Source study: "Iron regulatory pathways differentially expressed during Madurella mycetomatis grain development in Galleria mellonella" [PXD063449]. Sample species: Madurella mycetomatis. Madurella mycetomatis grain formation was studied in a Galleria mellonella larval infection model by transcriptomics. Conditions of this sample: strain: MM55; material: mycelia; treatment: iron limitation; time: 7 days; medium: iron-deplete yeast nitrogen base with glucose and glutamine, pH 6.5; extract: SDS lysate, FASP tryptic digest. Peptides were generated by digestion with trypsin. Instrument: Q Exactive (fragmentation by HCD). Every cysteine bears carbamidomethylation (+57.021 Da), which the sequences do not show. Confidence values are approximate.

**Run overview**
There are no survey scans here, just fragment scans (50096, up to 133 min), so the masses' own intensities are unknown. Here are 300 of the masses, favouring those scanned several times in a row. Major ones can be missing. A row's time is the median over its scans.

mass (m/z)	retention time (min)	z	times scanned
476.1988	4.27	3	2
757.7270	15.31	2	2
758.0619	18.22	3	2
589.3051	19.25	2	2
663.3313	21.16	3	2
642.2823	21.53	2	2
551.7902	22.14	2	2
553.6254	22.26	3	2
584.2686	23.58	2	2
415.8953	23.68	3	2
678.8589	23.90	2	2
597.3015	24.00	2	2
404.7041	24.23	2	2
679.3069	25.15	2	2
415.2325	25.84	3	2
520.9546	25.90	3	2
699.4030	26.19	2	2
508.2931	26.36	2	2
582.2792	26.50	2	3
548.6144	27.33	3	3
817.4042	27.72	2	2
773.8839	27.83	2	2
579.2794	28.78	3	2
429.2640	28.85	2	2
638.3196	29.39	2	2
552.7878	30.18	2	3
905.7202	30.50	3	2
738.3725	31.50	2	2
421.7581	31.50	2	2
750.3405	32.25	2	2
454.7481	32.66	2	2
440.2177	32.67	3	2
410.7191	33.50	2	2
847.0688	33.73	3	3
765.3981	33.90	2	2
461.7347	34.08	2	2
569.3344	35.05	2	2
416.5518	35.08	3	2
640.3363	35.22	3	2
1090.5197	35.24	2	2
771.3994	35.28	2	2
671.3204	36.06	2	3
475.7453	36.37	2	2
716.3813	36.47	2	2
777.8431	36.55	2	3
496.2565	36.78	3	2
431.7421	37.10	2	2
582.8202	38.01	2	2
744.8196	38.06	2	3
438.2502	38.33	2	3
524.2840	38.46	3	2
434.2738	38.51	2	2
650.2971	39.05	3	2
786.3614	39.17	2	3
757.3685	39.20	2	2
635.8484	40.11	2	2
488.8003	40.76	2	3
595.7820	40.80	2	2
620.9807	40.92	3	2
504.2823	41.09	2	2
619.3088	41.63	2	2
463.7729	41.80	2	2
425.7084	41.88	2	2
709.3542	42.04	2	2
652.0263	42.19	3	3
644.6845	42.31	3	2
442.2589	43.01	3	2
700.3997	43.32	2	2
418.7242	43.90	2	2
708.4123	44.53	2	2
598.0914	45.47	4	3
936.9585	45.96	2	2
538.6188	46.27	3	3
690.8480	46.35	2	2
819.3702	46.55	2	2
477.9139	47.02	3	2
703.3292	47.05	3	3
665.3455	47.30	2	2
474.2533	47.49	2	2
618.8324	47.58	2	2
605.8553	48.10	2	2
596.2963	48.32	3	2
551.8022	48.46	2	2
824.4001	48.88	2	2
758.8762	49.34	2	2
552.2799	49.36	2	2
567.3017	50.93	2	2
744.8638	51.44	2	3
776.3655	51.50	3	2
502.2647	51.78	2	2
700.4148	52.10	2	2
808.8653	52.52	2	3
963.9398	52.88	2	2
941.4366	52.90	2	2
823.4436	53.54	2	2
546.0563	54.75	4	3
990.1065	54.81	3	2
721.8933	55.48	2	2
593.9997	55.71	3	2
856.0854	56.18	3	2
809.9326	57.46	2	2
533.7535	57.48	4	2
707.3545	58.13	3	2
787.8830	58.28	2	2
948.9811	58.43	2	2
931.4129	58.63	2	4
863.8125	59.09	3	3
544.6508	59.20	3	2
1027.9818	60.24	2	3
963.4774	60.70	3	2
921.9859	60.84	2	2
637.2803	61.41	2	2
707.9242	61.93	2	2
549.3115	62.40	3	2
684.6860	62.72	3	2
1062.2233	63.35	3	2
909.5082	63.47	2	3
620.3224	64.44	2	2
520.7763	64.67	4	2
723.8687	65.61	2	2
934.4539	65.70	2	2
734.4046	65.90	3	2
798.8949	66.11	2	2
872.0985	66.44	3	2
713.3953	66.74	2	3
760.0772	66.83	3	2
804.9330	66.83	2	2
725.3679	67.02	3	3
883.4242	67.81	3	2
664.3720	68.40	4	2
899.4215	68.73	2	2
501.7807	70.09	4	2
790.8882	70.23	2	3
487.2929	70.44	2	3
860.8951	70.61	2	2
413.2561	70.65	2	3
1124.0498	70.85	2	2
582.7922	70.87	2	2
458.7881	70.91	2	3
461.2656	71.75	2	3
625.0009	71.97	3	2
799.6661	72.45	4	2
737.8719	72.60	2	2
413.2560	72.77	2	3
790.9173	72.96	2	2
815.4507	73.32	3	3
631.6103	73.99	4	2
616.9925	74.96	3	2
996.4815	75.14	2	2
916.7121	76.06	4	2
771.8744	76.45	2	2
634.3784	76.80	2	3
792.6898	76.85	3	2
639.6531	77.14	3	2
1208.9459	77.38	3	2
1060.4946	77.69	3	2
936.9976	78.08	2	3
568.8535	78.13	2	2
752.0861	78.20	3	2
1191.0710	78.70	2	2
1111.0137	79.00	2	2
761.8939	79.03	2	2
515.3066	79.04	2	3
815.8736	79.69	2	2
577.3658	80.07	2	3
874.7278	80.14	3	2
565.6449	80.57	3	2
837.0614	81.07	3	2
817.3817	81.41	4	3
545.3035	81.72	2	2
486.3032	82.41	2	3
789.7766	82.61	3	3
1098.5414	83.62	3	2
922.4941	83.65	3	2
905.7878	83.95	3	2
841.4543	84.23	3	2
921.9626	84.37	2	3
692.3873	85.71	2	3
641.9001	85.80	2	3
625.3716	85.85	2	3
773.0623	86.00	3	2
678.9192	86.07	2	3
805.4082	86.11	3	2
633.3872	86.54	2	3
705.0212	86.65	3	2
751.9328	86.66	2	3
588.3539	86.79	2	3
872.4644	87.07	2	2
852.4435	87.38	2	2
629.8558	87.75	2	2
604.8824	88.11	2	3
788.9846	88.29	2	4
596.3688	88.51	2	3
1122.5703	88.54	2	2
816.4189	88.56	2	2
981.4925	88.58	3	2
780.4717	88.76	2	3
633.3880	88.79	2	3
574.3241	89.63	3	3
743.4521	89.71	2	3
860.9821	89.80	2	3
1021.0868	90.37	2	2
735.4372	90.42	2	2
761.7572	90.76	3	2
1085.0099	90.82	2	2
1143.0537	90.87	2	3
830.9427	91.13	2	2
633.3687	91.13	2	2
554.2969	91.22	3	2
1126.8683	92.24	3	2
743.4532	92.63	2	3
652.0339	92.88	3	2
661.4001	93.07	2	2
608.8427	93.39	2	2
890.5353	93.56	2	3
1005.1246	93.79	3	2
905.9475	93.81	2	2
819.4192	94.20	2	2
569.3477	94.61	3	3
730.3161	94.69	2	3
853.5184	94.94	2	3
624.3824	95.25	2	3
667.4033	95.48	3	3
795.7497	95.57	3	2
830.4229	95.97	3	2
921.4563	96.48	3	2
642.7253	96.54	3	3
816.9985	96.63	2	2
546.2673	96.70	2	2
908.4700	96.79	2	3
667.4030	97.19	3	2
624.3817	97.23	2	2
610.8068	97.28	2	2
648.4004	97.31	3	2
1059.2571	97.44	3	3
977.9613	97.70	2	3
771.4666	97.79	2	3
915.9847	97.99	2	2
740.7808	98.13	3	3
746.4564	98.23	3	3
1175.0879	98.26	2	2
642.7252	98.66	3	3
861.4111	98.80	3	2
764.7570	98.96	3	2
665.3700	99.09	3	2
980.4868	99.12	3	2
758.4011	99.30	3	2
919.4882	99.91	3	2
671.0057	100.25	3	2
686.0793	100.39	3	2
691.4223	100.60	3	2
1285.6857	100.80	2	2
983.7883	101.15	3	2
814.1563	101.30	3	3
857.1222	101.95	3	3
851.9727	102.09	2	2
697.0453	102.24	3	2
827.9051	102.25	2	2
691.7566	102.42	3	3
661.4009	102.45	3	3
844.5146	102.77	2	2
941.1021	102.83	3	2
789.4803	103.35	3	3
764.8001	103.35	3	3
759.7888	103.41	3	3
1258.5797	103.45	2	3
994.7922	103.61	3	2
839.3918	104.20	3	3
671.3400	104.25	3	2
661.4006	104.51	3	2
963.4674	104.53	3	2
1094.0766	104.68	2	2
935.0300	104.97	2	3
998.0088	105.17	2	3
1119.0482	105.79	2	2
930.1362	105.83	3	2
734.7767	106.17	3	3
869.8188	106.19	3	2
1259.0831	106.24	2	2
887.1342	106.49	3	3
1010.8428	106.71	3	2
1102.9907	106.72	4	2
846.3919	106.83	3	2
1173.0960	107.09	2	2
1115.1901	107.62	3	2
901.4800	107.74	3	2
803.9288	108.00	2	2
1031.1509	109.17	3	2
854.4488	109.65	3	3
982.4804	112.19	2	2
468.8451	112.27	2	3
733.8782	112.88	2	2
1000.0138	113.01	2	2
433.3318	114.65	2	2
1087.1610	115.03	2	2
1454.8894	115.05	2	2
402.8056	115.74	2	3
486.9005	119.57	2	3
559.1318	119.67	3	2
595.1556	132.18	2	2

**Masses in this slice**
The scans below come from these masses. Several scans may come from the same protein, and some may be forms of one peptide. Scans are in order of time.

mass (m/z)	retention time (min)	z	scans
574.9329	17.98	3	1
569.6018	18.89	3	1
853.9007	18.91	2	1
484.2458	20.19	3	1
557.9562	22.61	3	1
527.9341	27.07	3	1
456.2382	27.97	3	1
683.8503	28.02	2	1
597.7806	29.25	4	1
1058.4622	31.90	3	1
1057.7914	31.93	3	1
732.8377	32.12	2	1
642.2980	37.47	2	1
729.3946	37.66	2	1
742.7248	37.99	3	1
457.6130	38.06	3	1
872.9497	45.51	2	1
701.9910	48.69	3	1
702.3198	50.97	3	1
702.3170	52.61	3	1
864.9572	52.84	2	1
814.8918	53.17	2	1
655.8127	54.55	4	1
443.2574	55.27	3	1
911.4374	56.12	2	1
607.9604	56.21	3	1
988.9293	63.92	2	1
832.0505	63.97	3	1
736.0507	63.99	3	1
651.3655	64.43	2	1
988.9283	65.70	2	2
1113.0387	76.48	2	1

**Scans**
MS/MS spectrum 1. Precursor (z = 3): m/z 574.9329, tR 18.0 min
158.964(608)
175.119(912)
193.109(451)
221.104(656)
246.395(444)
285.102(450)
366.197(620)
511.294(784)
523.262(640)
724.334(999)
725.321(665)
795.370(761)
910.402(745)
Assignments:
- 175.119: y1
- 523.262: y4
- 724.334: y6
- 795.370: y7
- 910.402: y8
- 285.102: b2
- 221.104: b2-CH4SO
Call: HM[Oxidation]ITGKEDASNNYAR, very likely
Protein: Tubulin alpha chain (MMYC01_202295, A0A175W8P0)

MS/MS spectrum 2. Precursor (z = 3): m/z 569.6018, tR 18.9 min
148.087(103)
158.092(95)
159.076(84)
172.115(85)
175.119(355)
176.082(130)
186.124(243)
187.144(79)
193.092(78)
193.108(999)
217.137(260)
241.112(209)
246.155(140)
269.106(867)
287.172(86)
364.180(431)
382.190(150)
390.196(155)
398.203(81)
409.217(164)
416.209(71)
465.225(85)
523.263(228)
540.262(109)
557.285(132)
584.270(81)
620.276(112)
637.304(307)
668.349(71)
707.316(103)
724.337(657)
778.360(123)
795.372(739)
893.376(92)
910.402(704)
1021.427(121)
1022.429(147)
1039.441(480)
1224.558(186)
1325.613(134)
Against scan 1, the neutral mass is about 15.99 Da lighter. Shared peaks include that scan's y1, y4, y6, y7 and y8. Moved by the same mass: that scan's b2 to 269.106.
Assignments:
- 175.119: y1
- 246.155: y2
- 409.217: y3
- 523.263: y4
- 637.304: y5
- 724.337: y6
- 795.372: y7
- 910.402: y8
- 1039.441: y9
- 584.270: y10^2
- 1224.558: y11
- 1325.613: y12
- 269.106: b2
- 382.190: b3
- 540.262: b5
- 668.349: b6
- 158.092: y1-NH3
- 620.276: y5-NH3
- 707.316: y6-NH3
- 893.376: y8-NH3
- 1021.427: y9-H2O
- 364.180: b3-H2O
- 465.225: b4-H2O
- 390.196: b7-H2O^2
- 241.112: a2
- 159.076: int(TG)
- 186.124: int(GK)
- 287.172: int(TGK)
- 1022.429: y9-H2O M+1
Call: HMITGKEDASNNYAR, near certain
Protein: Tubulin alpha chain (MMYC01_202295, A0A175W8P0)

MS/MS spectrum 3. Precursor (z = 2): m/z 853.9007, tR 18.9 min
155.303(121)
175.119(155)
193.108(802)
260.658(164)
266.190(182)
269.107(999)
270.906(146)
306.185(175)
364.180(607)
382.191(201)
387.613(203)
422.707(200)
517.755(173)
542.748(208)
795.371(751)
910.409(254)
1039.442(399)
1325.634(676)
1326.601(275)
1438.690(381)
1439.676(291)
Same neutral mass as scan 2, at another charge and at about the same time. Shared peaks include that scan's b2, b3, y1, y7, y8 and y9.
Assignments:
- 175.119: y1
- 795.371: y7
- 910.409: y8
- 1039.442: y9
- 1438.690: y13
- 269.107: b2
- 382.191: b3
- 364.180: b3-H2O
Call: HMITGKEDASNNYAR, very likely
Protein: Tubulin alpha chain (MMYC01_202295, A0A175W8P0)

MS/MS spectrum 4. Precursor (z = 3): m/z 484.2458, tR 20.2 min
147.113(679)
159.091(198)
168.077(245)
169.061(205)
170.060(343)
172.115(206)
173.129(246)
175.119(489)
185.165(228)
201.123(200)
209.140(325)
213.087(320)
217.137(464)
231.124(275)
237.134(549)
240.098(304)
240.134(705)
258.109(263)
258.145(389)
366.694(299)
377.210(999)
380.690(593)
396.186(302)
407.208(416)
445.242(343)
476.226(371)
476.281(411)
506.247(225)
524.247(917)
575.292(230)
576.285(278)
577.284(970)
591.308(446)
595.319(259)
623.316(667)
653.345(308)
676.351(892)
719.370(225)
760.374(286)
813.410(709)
Assignments:
- 175.119: y1
- 377.210: y3
- 476.281: y4
- 591.308: y5
- 719.370: y7
- 217.137: a2
Call: MIKEETGADVTTR, very likely
Protein: K Homology domain-containing protein (MMYC01_201402, A0A175WCJ2)

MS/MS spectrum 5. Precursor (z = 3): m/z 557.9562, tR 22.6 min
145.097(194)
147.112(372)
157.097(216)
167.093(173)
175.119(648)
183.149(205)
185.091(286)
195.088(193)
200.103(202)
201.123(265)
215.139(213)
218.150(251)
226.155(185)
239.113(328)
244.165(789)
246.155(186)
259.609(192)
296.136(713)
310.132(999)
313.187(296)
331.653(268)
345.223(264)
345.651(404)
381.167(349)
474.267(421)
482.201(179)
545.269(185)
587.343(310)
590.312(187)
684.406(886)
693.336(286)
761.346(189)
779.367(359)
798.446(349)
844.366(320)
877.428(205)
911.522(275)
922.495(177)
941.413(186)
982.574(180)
Assignments:
- 175.119: y1
- 246.155: y2
- 345.223: y3
- 474.267: y4
- 587.343: y5
- 684.406: y6
- 798.446: y7
- 911.522: y8
- 982.574: y9
- 239.113: b2
- 482.201: b5
- 310.132: b6^2
- 345.651: b7^2
- 761.346: b8
- 381.167: b8^2
- 167.093: int(GH-CO)
- 195.088: int(GH)
Call: THEGGHAALNPIEVAR, near certain
Protein: Mitochondrial-processing peptidase subunit alpha (MMYC01_204737, A0A175W653)

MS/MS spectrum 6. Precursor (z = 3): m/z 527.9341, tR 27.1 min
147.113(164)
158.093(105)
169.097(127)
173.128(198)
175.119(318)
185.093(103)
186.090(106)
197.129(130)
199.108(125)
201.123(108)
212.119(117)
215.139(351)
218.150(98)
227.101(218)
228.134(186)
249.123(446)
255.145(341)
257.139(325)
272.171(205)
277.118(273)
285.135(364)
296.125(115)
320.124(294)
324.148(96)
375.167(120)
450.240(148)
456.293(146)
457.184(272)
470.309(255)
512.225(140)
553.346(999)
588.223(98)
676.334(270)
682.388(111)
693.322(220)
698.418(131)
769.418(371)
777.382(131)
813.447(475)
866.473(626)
Assignments:
- 175.119: y1
- 272.171: y2
- 456.293: y4
- 553.346: y5
- 682.388: y6
- 769.418: y7
- 866.473: y8
- 285.135: b2
- 457.184: b4
- 588.223: b5
- 158.093: y1-NH3
- 255.145: y2-NH3
- 324.148: b3-H2O
- 257.139: a2
- 169.097: int(PA)
- 185.093: int(PS)
- 199.108: int(EP-CO)
- 227.101: int(EP)
- 320.124: int(FGD)
- 375.167: int(DMK)
Call: HFGDMKPSEPALPR, near certain
Protein: Mitochondrial-processing peptidase subunit alpha (MMYC01_204737, A0A175W653)

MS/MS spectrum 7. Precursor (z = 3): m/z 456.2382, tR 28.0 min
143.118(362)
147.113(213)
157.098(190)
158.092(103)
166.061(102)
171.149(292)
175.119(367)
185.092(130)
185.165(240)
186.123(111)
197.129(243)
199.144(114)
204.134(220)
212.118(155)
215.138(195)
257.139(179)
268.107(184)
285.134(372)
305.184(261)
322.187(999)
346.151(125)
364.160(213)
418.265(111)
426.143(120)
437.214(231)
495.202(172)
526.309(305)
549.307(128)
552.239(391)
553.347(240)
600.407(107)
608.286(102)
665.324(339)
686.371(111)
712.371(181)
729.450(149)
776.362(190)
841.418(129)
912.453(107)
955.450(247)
Assignments:
- 147.113: y1
- 204.134: y2
- 305.184: y3
- 418.265: y4
- 549.307: y5
- 686.371: y6
- 912.453: y8
- 186.123: y2-H2O
- 143.118: a2
Call: GLFHPEHMITGK, near certain
Protein: Tubulin alpha chain (MMYC01_202295, A0A175W8P0)

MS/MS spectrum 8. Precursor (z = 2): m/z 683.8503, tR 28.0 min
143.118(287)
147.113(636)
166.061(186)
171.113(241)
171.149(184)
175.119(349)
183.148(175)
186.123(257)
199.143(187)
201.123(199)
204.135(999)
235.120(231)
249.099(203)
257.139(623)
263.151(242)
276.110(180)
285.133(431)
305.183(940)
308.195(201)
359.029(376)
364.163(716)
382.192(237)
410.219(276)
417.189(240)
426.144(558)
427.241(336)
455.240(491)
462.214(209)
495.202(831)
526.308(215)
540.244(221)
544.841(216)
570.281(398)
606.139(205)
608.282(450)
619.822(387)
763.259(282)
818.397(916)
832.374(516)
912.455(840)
The same neutral mass as scan 7, at another charge and at about the same time. The peaks in common include scan 7's y1, y2, y3 and y8.
Assignments:
- 147.113: y1
- 204.135: y2
- 305.183: y3
- 912.455: y8
- 171.113: b2
- 455.240: b4
- 818.397: b7
- 186.123: y2-H2O
- 143.118: a2
- 364.163: int(HPE)
- 382.192: int(HMI)
- 495.202: int(PEHM)
Call: GLFHPEHMITGK, near certain
Protein: Tubulin alpha chain (MMYC01_202295, A0A175W8P0)

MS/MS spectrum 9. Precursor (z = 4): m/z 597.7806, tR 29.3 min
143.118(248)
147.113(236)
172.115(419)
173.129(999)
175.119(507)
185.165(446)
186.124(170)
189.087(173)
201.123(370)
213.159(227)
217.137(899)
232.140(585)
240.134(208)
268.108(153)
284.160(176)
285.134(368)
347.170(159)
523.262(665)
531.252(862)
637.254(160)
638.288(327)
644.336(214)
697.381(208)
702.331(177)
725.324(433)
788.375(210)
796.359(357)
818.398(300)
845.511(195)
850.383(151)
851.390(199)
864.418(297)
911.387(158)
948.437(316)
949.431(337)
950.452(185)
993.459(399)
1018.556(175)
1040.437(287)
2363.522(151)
Assignments:
- 175.119: y1
- 523.262: y4
- 638.288: y5
- 725.324: y6
- 796.359: y7
- 911.387: y8
- 1040.437: y9
- 818.398: b7
- 949.431: b8
- 788.375: b14-NH3^2
- 143.118: a2
Call: GLFHPEHMITGKEDASN[Deamidated]NYAR, very likely
Protein: Tubulin alpha chain (MMYC01_202295, A0A175W8P0)

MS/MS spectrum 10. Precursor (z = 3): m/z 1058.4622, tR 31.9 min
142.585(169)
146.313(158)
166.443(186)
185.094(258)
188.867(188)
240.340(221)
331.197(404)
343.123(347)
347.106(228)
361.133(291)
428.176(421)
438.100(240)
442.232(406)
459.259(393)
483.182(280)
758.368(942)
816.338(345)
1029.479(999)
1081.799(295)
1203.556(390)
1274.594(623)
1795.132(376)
Assignments:
- 331.197: y3
- 459.259: y4
- 758.368: y7
- 1029.479: y10
- 1203.556: y12
- 1274.594: y13
- 361.133: b4
- 442.232: y4-NH3
- 343.123: b4-H2O
- 816.338: b9-H2O
- 185.094: int(SP)
- 428.176: int(PSDQ)
Call: SGSEASLDSTESESSDASGLASSPSSPSDQPSK selected as M+2, toss-up
Protein: Mitochondrial-processing peptidase subunit alpha (MMYC01_204737, A0A175W653), if the peptide is right

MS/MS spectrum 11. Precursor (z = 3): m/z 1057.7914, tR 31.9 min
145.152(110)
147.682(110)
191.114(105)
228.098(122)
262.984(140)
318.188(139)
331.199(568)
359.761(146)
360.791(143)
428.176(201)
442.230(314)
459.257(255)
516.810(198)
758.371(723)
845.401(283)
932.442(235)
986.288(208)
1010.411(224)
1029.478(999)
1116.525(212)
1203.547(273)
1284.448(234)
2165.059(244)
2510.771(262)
Assignments:
- 331.199: y3
- 459.257: y4
- 758.371: y7
- 845.401: y8
- 932.442: y9
- 1029.478: y10
- 1116.525: y11
- 1203.547: y12
- 442.230: y4-NH3
- 428.176: int(PSDQ)
Call: SGSEASLDSTESESSDASGLASSPSSPSDQPSK, very likely
Protein: Mitochondrial-processing peptidase subunit alpha (MMYC01_204737, A0A175W653)

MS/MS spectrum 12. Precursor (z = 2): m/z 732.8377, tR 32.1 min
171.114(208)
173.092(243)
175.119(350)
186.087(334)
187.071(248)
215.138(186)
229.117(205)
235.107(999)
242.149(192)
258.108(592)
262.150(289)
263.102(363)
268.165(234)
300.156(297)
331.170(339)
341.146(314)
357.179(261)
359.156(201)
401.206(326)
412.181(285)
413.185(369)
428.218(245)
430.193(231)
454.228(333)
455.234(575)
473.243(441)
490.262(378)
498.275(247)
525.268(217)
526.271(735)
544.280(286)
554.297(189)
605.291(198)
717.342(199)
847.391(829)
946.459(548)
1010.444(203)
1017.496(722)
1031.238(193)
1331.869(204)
Assignments:
- 175.119: y1
- 262.150: y2
- 490.262: y4
- 605.291: y5
- 847.391: y7
- 946.459: y8
- 1017.496: y9
- 263.102: b2
- 235.107: a2
Call: DFGQAVNQDVESR, near certain
Protein: Mannan polymerase II complex ANP1 subunit (MMYC01_205242, A0A175W0H9)

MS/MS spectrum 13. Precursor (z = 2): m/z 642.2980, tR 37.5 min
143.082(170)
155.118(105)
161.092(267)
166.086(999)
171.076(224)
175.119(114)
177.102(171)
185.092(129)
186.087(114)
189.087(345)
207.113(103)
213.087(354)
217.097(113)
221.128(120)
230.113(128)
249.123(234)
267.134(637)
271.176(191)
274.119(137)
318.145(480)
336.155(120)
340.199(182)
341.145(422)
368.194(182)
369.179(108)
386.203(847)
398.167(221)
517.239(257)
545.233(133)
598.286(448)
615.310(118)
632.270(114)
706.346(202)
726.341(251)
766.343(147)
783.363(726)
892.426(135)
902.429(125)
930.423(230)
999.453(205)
Assignments:
- 166.086: y1
- 267.134: y2
- 271.176: b3
- 386.203: b4
- 598.286: b6
- 726.341: b7
- 783.363: b8
- 930.423: b9
- 249.123: y2-H2O
- 336.155: y3-H2O
- 368.194: b4-H2O
- 369.179: b4-NH3
- 766.343: b8-NH3
- 999.453: b10-H2O
- 143.082: int(AA)
- 161.092: int(ST-CO)
- 171.076: int(ST-H2O)
- 185.092: int(DP-CO)
- 186.087: int(QG)
- 189.087: int(ST)
- 213.087: int(DP)
- 341.145: int(PDQ)
- 398.167: int(PDQG)
- 545.233: int(PDQGF)
- 632.270: int(PDQGFS)
Call: KAADPDQGFSTF, near certain
Protein: Tubulin alpha chain (MMYC01_202295, A0A175W8P0)

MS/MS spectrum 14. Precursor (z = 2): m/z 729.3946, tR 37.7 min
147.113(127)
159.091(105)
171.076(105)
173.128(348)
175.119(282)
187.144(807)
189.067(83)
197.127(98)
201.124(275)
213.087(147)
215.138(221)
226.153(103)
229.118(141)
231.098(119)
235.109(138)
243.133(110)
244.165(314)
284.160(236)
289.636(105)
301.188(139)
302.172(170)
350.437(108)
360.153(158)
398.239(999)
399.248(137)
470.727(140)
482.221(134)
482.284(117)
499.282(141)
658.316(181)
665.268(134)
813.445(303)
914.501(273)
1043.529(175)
Assignments:
- 147.113: y1
- 244.165: y2
- 301.188: y3
- 398.239: y4
- 499.282: y5
- 813.445: y8
- 914.501: y9
- 1043.529: y10
- 215.138: b2
- 302.172: b3
- 226.153: y2-H2O
- 197.127: b2-H2O
- 284.160: b3-H2O
- 187.144: a2
- 173.128: int(LS-CO)
- 201.124: int(LS)
- 213.087: int(ET-H2O)
- 231.098: int(ET)
- 243.133: int(LE)
Call: TLSLETSVQTPGPK, near certain
Protein: Chromatin assembly factor 1 subunit B (MMYC01_205008, A0A175W127)

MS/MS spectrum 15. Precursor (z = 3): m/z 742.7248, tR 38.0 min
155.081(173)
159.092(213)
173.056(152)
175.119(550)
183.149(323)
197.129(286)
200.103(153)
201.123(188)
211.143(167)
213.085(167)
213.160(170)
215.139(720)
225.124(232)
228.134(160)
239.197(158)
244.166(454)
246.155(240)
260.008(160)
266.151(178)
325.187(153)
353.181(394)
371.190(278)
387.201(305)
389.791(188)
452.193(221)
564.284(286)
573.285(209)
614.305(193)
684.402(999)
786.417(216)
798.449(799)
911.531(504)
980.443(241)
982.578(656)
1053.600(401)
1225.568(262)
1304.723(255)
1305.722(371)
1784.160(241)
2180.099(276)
Against scan 5, the neutral mass is about 554.31 Da heavier. Recurring here: scan 5's y1, y2, y6, y7, y8 and y9.
Assignments:
- 175.119: y1
- 246.155: y2
- 684.402: y6
- 798.449: y7
- 911.531: y8
- 982.578: y9
- 1053.600: y10
- 1304.723: y13
- 371.190: b3
- 225.124: b2-H2O
- 353.181: b3-H2O
- 215.139: a2
- 183.149: int(PI-CO)
- 200.103: int(QA)
- 211.143: int(PI)
- 228.134: int(LN)
- 325.187: int(LNP)
- 1305.722: y13 M+1
Call: ELQALTHEGGHAALNPIEVAR, very likely
Protein: Mitochondrial-processing peptidase subunit alpha (MMYC01_204737, A0A175W653)

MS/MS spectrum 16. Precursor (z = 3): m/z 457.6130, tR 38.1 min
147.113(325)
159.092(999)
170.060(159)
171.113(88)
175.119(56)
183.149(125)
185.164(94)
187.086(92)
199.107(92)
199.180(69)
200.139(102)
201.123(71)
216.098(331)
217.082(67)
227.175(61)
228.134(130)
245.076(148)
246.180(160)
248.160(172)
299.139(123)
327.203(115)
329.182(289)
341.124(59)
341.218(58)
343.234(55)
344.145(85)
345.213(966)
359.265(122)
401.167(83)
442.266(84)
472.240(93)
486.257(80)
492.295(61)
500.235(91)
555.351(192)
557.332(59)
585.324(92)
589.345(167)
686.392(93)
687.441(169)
Assignments: nothing assigned
Call: no confident match

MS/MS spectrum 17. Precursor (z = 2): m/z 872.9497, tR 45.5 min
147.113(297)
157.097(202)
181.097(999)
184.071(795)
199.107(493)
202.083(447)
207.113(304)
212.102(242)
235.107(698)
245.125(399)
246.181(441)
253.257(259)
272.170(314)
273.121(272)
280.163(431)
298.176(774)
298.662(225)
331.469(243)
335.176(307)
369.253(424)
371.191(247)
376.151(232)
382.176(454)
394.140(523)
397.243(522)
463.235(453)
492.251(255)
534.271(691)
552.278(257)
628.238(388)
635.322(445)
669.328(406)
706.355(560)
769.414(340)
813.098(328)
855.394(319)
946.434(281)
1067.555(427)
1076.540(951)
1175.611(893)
Assignments:
- 147.113: y1
- 335.176: y3
- 463.235: y4
- 534.271: y5
- 635.322: y6
- 706.355: y7
- 1076.540: y10
- 1175.611: y11
- 202.083: b3
- 273.121: b4
- 946.434: y9-NH3
- 184.071: b3-H2O
- 552.278: b7-H2O
- 245.125: a4
- 298.176: int(PTV)
- 371.191: int(LQE)
- 397.243: int(PTVV)
Call: GSGAPTVVLQEATAQGMK, near certain
Protein: Mitochondrial-processing peptidase subunit alpha (MMYC01_204737, A0A175W653)

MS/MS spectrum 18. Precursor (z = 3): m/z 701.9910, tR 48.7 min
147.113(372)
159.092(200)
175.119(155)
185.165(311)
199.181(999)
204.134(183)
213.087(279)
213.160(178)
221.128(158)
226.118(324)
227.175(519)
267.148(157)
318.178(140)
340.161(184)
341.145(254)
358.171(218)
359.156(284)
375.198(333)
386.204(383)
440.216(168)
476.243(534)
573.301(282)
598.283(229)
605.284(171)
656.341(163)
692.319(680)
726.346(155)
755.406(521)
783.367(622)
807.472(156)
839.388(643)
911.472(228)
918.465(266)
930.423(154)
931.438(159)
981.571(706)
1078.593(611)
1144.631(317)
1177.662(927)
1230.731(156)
Against scan 13, this peptide measures about 820.37 Da heavier. Recurring here: scan 13's b4, b6, b7, b8 and b9.
Assignments:
- 147.113: y1
- 204.134: y2
- 318.178: y3
- 375.198: y4
- 476.243: y5
- 605.284: y6
- 692.319: y7
- 839.388: y8
- 386.204: b4
- 598.283: b6
- 726.346: b7
- 783.367: b8
- 930.423: b9
- 358.171: y4-NH3
- 341.145: int(PDQ)
Call: KAADPDQGFSTFFSETGNGK, near certain
Protein: Tubulin alpha chain (MMYC01_202295, A0A175W8P0)

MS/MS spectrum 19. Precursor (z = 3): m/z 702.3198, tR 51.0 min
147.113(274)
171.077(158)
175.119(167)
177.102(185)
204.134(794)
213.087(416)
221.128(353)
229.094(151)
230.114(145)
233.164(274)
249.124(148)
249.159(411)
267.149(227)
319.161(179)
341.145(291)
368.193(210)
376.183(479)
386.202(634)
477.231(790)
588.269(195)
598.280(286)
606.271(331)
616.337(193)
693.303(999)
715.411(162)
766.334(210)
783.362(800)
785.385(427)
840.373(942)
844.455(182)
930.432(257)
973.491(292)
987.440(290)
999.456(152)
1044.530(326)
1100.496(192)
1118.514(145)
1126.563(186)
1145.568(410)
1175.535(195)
Compared with scan 18, the neutral mass is about 0.99 Da heavier. Shared peaks include that scan's b4, b6, b8, b9, y1 and y2. Moved by the same mass: that scan's y3 to 319.161, y4 to 376.183, y5 to 477.231, y6 to 606.271, y7 to 693.303.
Assignments:
- 147.113: y1
- 204.134: y2
- 319.161: y3
- 376.183: y4
- 477.231: y5
- 606.271: y6
- 693.303: y7
- 840.373: y8
- 987.440: y9
- 588.269: y11^2
- 386.202: b4
- 598.280: b6
- 783.362: b8
- 930.432: b9
- 1118.514: b11
- 230.114: y5-H2O^2
- 368.193: b4-H2O
- 766.334: b8-NH3
- 999.456: b10-H2O
- 1100.496: b11-H2O
- 213.087: int(DP)
- 221.128: int(TF-CO)
- 249.124: int(TF)
- 341.145: int(PDQ)
Call: KAADPDQGFSTFFSETGN[Deamidated]GK, near certain
Protein: Tubulin alpha chain (MMYC01_202295, A0A175W8P0)

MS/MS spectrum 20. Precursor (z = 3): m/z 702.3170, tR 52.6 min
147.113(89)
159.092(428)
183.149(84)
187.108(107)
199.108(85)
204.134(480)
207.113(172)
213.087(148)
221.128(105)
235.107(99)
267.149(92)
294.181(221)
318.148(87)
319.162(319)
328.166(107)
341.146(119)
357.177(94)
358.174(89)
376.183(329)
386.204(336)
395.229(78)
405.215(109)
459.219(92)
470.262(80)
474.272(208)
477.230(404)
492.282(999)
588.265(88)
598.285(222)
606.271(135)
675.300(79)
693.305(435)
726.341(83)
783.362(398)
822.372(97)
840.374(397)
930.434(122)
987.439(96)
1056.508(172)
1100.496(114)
The same precursor as scan 19, but 2 min later. The peaks in common include that scan's y3, y4, y5, y6, y7, y8, y9 and y11^2.
Assignments:
- 147.113: y1
- 204.134: y2
- 319.162: y3
- 376.183: y4
- 477.230: y5
- 606.271: y6
- 693.305: y7
- 840.374: y8
- 987.439: y9
- 588.265: y11^2
- 386.204: b4
- 598.285: b6
- 726.341: b7
- 783.362: b8
- 930.434: b9
- 187.108: y2-NH3
- 358.174: y4-H2O
- 459.219: y5-H2O
- 675.300: y7-H2O
- 1100.496: b11-H2O
- 207.113: int(FS-CO)
- 213.087: int(DP)
- 235.107: int(FS)
- 341.146: int(PDQ)
Call: KAADPDQGFSTFFSETGN[Deamidated]GK, near certain
Protein: Tubulin alpha chain (MMYC01_202295, A0A175W8P0)

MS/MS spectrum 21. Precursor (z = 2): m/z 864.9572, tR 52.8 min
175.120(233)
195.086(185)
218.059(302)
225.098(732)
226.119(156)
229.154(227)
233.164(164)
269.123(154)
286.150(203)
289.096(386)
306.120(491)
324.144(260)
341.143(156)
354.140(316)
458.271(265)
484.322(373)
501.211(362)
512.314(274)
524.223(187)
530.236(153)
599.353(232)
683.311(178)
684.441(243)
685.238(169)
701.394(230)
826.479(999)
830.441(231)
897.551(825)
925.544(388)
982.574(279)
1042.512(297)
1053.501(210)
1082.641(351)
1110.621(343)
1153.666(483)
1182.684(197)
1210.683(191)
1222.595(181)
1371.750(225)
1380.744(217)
Assignments:
- 286.150: b2
- 512.314: b4
- 599.353: b5
- 826.479: b7
- 925.544: b8
- 982.574: b9
- 1110.621: b10
- 269.123: b2-NH3
- 484.322: a4
- 897.551: a8
- 289.096: int(AGC)
Call: REIISLNVGQAGCQIA, very likely
Protein: Tubulin alpha chain (MMYC01_202295, A0A175W8P0)

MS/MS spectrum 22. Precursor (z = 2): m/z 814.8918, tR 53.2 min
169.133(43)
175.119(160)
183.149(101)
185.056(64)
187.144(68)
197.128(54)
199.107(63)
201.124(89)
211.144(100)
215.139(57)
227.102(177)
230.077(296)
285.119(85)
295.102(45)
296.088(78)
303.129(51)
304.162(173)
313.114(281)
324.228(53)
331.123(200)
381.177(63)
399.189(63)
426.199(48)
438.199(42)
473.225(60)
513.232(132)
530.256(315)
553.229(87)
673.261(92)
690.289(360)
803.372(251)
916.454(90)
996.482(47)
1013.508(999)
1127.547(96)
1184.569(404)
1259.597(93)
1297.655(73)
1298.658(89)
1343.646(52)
Assignments:
- 175.119: y1
- 304.162: y2
- 530.256: y4
- 690.289: y5
- 803.372: y6
- 916.454: y7
- 1013.508: y8
- 1127.547: y9
- 1184.569: y10
- 1297.655: y11
- 230.077: b2
- 331.123: b3
- 513.232: y4-NH3
- 673.261: y5-NH3
- 996.482: y8-NH3
- 313.114: b3-H2O
- 426.199: b4-H2O
- 303.129: a3
- 183.149: int(PL-CO)
- 187.144: int(TL-CO)
- 197.128: int(TL-H2O)
- 199.107: int(PE-CO)
- 211.144: int(PL)
- 215.139: int(TL)
- 227.102: int(PE)
- 324.228: int(PLL)
- 1298.658: y11 M+1
Call: DNTLGNPLLCPEER selected as M+1, near certain
Protein: Mitochondrial-processing peptidase subunit alpha (MMYC01_204737, A0A175W653)

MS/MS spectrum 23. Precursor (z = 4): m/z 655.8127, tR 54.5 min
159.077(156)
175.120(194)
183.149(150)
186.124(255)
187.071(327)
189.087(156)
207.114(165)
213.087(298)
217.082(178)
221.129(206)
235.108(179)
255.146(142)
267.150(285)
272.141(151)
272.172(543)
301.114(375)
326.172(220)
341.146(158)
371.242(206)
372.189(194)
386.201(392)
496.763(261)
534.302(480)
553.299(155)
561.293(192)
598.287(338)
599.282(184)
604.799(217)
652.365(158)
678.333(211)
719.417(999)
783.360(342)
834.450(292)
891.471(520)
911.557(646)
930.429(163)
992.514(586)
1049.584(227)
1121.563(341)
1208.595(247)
Compared with scan 19, the neutral mass is about 515.28 Da heavier. Shared peaks include that scan's b4, b6, b8 and b9. Moved by the same mass: scan 19's y2 to 719.417 (y6 here), y3 to 834.450 (y7 here), y4 to 891.471 (y8 here), y5 to 992.514 (y9 here), y6 to 1121.563 (y10 here).
Assignments:
- 175.120: y1
- 272.172: y2
- 371.242: y3
- 186.124: y3^2
- 534.302: y4
- 719.417: y6
- 834.450: y7
- 891.471: y8
- 992.514: y9
- 496.763: y9^2
- 1121.563: y10
- 561.293: y10^2
- 1208.595: y11
- 604.799: y11^2
- 678.333: y12^2
- 386.201: b4
- 598.287: b6
- 783.360: b8
- 930.429: b9
- 255.146: y2-NH3
- 159.077: int(TG)
- 187.071: int(AD)
- 189.087: int(ST)
- 207.114: int(FS-CO)
- 213.087: int(DP)
- 217.082: int(SE)
- 235.108: int(FS)
- 301.114: int(DQG)
- 341.146: int(PDQ)
Call: KAADPDQGFSTFFSETGN[Deamidated]GKYVPR, near certain
Protein: Tubulin alpha chain (MMYC01_202295, A0A175W8P0)

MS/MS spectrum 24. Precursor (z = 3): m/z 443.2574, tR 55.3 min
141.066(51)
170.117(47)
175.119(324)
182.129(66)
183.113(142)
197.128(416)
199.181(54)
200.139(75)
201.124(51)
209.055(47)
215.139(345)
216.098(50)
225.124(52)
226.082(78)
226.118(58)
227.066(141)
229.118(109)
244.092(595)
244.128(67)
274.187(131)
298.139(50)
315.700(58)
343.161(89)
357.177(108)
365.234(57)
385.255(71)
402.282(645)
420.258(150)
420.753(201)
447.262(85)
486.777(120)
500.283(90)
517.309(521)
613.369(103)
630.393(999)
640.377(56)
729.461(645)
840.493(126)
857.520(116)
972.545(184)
Assignments:
- 175.119: y1
- 274.187: y2
- 402.282: y3
- 517.309: y4
- 630.393: y5
- 315.700: y5^2
- 729.461: y6
- 365.234: y6^2
- 857.520: y7
- 972.545: y8
- 486.777: y8^2
- 385.255: y3-NH3
- 500.283: y4-NH3
- 613.369: y5-NH3
- 840.493: y7-NH3
- 420.258: y7-H2O^2
- 420.753: y7-NH3^2
- 225.124: b2-H2O
- 215.139: a2
- 201.124: int(ID-CO)
- 216.098: int(DQ-CO)
- 229.118: int(ID)
- 244.092: int(DQ)
- 244.128: int(DK)
- 343.161: int(DQV)
- 357.177: int(IDQ)
Call: ELIDQVLDKVR, near certain
Protein: Tubulin alpha chain (MMYC01_202295, A0A175W8P0)

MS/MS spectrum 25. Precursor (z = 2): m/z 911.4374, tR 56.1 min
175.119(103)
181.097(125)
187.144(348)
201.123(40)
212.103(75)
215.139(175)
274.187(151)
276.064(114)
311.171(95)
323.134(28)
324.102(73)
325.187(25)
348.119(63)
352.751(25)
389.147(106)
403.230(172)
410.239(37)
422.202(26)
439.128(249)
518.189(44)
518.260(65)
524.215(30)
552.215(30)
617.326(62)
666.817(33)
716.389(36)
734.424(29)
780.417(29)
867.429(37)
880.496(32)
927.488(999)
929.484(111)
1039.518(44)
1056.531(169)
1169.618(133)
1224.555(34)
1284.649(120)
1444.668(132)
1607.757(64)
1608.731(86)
Assignments:
- 175.119: y1
- 274.187: y2
- 403.230: y3
- 518.260: y4
- 617.326: y5
- 716.389: y6
- 927.488: y8
- 1056.531: y9
- 1169.618: y10
- 1284.649: y11
- 1444.668: y12
- 215.139: b2
- 187.144: a2
- 212.103: int(PN)
- 276.064: int(CD)
- 311.171: int(PNV)
- 324.102: int(YC)
- 389.147: int(CDL)
- 410.239: int(PNVV)
- 439.128: int(YCD)
- 518.189: int(CDLE)
- 552.215: int(IYCD)
Call: TIYCDLEPNVVDEVR, near certain
Protein: Tubulin alpha chain (MMYC01_202295, A0A175W8P0)

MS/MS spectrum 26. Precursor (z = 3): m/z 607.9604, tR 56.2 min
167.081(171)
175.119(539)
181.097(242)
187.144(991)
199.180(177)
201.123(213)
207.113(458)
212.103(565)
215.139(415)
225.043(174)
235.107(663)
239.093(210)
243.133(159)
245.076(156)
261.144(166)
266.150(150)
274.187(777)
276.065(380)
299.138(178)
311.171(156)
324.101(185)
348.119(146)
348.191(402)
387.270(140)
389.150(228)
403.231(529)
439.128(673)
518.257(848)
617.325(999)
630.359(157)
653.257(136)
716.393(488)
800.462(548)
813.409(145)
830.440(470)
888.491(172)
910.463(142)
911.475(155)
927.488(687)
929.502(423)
The same neutral mass as scan 25, in a different charge state and at about the same time. Shared peaks include that scan's b2, y1, y2, y3, y4, y5, y6 and y8.
Assignments:
- 175.119: y1
- 274.187: y2
- 403.231: y3
- 518.257: y4
- 617.325: y5
- 716.393: y6
- 830.440: y7
- 927.488: y8
- 215.139: b2
- 653.257: b5
- 813.409: y7-NH3
- 910.463: y8-NH3
- 187.144: a2
- 212.103: int(PN)
- 243.133: int(LE)
- 245.076: int(DE)
- 276.065: int(CD)
- 311.171: int(PNV)
- 324.101: int(YC)
- 389.150: int(CDL)
- 439.128: int(YCD)
Call: TIYCDLEPNVVDEVR, near certain
Protein: Tubulin alpha chain (MMYC01_202295, A0A175W8P0)

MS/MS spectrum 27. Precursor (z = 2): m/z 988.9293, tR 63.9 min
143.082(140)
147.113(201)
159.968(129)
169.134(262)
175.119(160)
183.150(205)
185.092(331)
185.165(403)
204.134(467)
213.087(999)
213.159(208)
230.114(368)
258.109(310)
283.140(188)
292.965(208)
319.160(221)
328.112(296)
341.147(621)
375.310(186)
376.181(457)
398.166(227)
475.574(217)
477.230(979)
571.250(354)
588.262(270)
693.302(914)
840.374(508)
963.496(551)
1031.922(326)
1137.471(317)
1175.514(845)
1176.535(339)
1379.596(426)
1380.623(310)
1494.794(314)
Against scan 20, this peptide measures about 128.09 Da lighter. Shared peaks include that scan's y1, y2, y3, y4, y5, y7, y8 and y11^2.
Assignments:
- 147.113: y1
- 204.134: y2
- 319.160: y3
- 376.181: y4
- 477.230: y5
- 693.302: y7
- 840.374: y8
- 1175.514: y11
- 588.262: y11^2
- 1379.596: y13
- 143.082: b2
- 258.109: b3
- 1137.471: b11
- 230.114: a3
- 185.092: int(DP-CO)
- 213.087: int(DP)
- 328.112: int(DPD)
- 341.147: int(PDQ)
- 398.166: int(PDQG)
Call: AADPDQGFSTFFSETGN[Deamidated]GK, near certain
Protein: Tubulin alpha chain (MMYC01_202295, A0A175W8P0)

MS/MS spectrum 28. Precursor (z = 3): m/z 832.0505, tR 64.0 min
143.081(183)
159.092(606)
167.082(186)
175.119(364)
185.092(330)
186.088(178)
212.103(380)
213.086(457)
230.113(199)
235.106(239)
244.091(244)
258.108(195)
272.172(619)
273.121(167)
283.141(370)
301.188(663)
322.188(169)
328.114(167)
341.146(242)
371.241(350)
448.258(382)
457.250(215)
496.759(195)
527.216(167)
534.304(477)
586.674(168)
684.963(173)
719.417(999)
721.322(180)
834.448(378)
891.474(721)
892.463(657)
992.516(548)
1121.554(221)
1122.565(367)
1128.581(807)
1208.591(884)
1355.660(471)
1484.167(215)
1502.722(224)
Assignments:
- 175.119: y1
- 272.172: y2
- 371.241: y3
- 534.304: y4
- 719.417: y6
- 834.448: y7
- 891.474: y8
- 992.516: y9
- 496.759: y9^2
- 1121.554: y10
- 1208.591: y11
- 1355.660: y12
- 1502.722: y13
- 143.081: b2
- 258.108: b3
- 230.113: a3
- 185.092: int(DP-CO)
- 186.088: int(QG)
- 213.086: int(DP)
- 235.106: int(FS)
- 244.091: int(DQ)
- 328.114: int(DPD)
- 341.146: int(PDQ)
- 448.258: int(GKYV)
- 1122.565: y10 M+1
Call: AADPDQGFSTFFSETGN[Deamidated]GKYVPR selected as M+2, very likely
Protein: Tubulin alpha chain (MMYC01_202295, A0A175W8P0)

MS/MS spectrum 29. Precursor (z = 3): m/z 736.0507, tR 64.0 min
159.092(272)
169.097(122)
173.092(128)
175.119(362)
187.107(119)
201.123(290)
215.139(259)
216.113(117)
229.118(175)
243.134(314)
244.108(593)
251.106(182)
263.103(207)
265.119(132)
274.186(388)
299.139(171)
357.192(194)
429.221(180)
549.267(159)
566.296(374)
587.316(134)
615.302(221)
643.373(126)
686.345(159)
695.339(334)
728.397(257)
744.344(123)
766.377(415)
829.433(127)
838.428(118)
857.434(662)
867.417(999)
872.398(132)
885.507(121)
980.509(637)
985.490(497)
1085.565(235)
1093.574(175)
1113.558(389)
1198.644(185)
Assignments:
- 175.119: y1
- 274.186: y2
- 566.296: y4
- 695.339: y5
- 766.377: y6
- 867.417: y7
- 980.509: y8
- 1093.574: y9
- 215.139: b2
- 615.302: b5
- 728.397: b6
- 857.434: b7
- 429.221: b7^2
- 985.490: b8
- 1113.558: b9
- 549.267: y4-NH3
- 587.316: a5
- 1085.565: a9
- 173.092: int(TA)
- 201.123: int(EV-CO)
- 229.118: int(EV)
- 243.134: int(EI)
Call: LTDREIEQQLLTAEYEVR, near certain
Protein: Mitochondrial-processing peptidase subunit alpha (MMYC01_204737, A0A175W653)

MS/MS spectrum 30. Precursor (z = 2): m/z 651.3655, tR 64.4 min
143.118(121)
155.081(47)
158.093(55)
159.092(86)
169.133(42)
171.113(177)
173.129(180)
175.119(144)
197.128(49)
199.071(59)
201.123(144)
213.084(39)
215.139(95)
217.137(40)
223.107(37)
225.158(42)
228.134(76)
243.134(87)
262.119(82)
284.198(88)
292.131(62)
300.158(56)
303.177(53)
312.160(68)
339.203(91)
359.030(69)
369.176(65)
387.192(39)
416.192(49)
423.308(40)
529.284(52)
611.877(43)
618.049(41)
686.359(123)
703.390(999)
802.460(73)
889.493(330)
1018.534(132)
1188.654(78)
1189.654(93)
Assignments:
- 175.119: y1
- 703.390: y6
- 802.460: y7
- 889.493: y8
- 1018.534: y9
- 171.113: b2
- 284.198: b3
- 158.093: y1-NH3
- 686.359: y6-NH3
- 143.118: a2
- 155.081: int(PG)
- 169.133: int(VP-CO)
- 197.128: int(VP)
- 215.139: int(LE-CO)
- 228.134: int(NL)
- 243.134: int(LE)
- 262.119: int(FN)
- 300.158: int(GLE)
- 416.192: int(PGFN)
Call: IGLESVPGFNLR, near certain
Protein: K Homology domain-containing protein (MMYC01_201402, A0A175WCJ2)

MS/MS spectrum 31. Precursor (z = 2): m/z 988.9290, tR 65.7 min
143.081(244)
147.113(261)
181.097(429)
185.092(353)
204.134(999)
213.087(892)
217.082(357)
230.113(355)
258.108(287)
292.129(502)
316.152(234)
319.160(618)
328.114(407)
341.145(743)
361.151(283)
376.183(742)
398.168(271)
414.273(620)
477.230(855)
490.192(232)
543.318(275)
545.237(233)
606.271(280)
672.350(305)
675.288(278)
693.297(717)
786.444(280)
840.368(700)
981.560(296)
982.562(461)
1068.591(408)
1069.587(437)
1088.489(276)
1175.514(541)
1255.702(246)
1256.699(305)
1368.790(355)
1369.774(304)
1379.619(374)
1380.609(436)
The same precursor as scan 27, but 2 min later. Shared peaks include that scan's y2, y3, y4, y5, y7, y8, y11 and y13.
Assignments:
- 147.113: y1
- 204.134: y2
- 319.160: y3
- 376.183: y4
- 477.230: y5
- 606.271: y6
- 693.297: y7
- 840.368: y8
- 1088.489: y10
- 1175.514: y11
- 1379.619: y13
- 143.081: b2
- 258.108: b3
- 675.288: y7-H2O
- 230.113: a3
- 185.092: int(DP-CO)
- 213.087: int(DP)
- 217.082: int(SE)
- 292.129: int(GFS)
- 328.114: int(DPD)
- 341.145: int(PDQ)
- 398.168: int(PDQG)
- 545.237: int(PDQGF)
Call: AADPDQGFSTFFSETGN[Deamidated]GK, near certain
Protein: Tubulin alpha chain (MMYC01_202295, A0A175W8P0)

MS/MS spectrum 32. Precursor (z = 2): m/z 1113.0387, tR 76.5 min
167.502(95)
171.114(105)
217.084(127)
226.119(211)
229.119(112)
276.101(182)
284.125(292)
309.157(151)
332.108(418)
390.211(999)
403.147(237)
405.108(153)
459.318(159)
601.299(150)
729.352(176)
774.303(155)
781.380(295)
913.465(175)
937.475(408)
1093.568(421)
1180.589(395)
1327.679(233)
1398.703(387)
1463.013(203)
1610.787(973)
Assignments:
- 390.211: y4
- 781.380: y7
- 937.475: y9
- 1093.568: y11
- 1180.589: y12
- 1327.679: y13
- 1398.703: y14
- 1610.787: y16
- 171.114: b2
- 601.299: y6-NH3
- 217.084: int(SE)
- 229.119: int(DL)
- 284.125: int(PDA)
- 332.108: int(SED)
- 403.147: int(ASED)
Call: VASEDLPDAFSGVGVYIDAGSR, very likely
Protein: Mitochondrial-processing peptidase subunit alpha (MMYC01_204737, A0A175W653)

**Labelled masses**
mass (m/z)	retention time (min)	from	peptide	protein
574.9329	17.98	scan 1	HM[Oxidation]ITGKEDASNNYAR	Tubulin alpha chain (A0A175W8P0)
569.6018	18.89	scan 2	HMITGKEDASNNYAR	Tubulin alpha chain (A0A175W8P0)
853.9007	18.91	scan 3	HMITGKEDASNNYAR	Tubulin alpha chain (A0A175W8P0)
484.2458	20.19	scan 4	MIKEETGADVTTR	K Homology domain-containing protein (A0A175WCJ2)
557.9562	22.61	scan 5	THEGGHAALNPIEVAR	Mitochondrial-processing peptidase subunit alpha (A0A175W653)
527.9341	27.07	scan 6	HFGDMKPSEPALPR	Mitochondrial-processing peptidase subunit alpha (A0A175W653)
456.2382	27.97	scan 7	GLFHPEHMITGK	Tubulin alpha chain (A0A175W8P0)
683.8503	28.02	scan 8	GLFHPEHMITGK	Tubulin alpha chain (A0A175W8P0)
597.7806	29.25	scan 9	GLFHPEHMITGKEDASN[Deamidated]NYAR	Tubulin alpha chain (A0A175W8P0)
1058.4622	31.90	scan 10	SGSEASLDSTESESSDASGLASSPSSPSDQPSK selected as M+2 (uncertain)	Mitochondrial-processing peptidase subunit alpha (A0A175W653), if the peptide is right
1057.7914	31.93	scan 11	SGSEASLDSTESESSDASGLASSPSSPSDQPSK	Mitochondrial-processing peptidase subunit alpha (A0A175W653)
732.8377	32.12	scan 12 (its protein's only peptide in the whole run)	DFGQAVNQDVESR	Mannan polymerase II complex ANP1 subunit (A0A175W0H9) (rests on one peptide)
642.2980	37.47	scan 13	KAADPDQGFSTF	Tubulin alpha chain (A0A175W8P0)
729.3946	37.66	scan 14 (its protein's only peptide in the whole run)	TLSLETSVQTPGPK	Chromatin assembly factor 1 subunit B (A0A175W127) (rests on one peptide)
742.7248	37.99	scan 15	ELQALTHEGGHAALNPIEVAR	Mitochondrial-processing peptidase subunit alpha (A0A175W653)
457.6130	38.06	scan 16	not assigned	-
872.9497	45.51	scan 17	GSGAPTVVLQEATAQGMK	Mitochondrial-processing peptidase subunit alpha (A0A175W653)
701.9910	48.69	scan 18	KAADPDQGFSTFFSETGNGK	Tubulin alpha chain (A0A175W8P0)
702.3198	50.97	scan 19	KAADPDQGFSTFFSETGN[Deamidated]GK	Tubulin alpha chain (A0A175W8P0)
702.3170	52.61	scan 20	KAADPDQGFSTFFSETGN[Deamidated]GK	Tubulin alpha chain (A0A175W8P0)
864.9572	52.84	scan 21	REIISLNVGQAGCQIA	Tubulin alpha chain (A0A175W8P0)
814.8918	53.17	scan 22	DNTLGNPLLCPEER selected as M+1	Mitochondrial-processing peptidase subunit alpha (A0A175W653)
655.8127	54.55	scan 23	KAADPDQGFSTFFSETGN[Deamidated]GKYVPR	Tubulin alpha chain (A0A175W8P0)
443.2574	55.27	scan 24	ELIDQVLDKVR	Tubulin alpha chain (A0A175W8P0)
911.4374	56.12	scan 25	TIYCDLEPNVVDEVR	Tubulin alpha chain (A0A175W8P0)
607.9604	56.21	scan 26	TIYCDLEPNVVDEVR	Tubulin alpha chain (A0A175W8P0)
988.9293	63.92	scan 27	AADPDQGFSTFFSETGN[Deamidated]GK	Tubulin alpha chain (A0A175W8P0)
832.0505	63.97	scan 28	AADPDQGFSTFFSETGN[Deamidated]GKYVPR selected as M+2	Tubulin alpha chain (A0A175W8P0)
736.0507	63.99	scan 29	LTDREIEQQLLTAEYEVR	Mitochondrial-processing peptidase subunit alpha (A0A175W653)
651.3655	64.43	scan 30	IGLESVPGFNLR	K Homology domain-containing protein (A0A175WCJ2)
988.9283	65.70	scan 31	AADPDQGFSTFFSETGN[Deamidated]GK	Tubulin alpha chain (A0A175W8P0)
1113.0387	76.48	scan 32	VASEDLPDAFSGVGVYIDAGSR	Mitochondrial-processing peptidase subunit alpha (A0A175W653)

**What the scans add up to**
- Scans 1, 2, 3, 7, 8, 9, 13, 18, 19, 20, 21, 23, 24, 25, 26, 27, 28 and 31: 11 peptides of Tubulin alpha chain (MMYC01_202295, A0A175W8P0). These scans cover residues 2-17, 41-79, 85-105 and 113-123 of its 449 residues.
- Scans 4 and 30: 2 peptides of K Homology domain-containing protein (MMYC01_201402, A0A175WCJ2). These scans cover residues 148-160 and 239-250 of its 469 residues.
- Scans 5, 6, 11, 15, 17, 22, 29 and 32: 8 peptides of Mitochondrial-processing peptidase subunit alpha (MMYC01_204737, A0A175W653). These scans cover residues 74-95, 171-188, 209-222, 263-309, 465-485 and 554-571 of its 592 residues. Scan 10 may belong here too.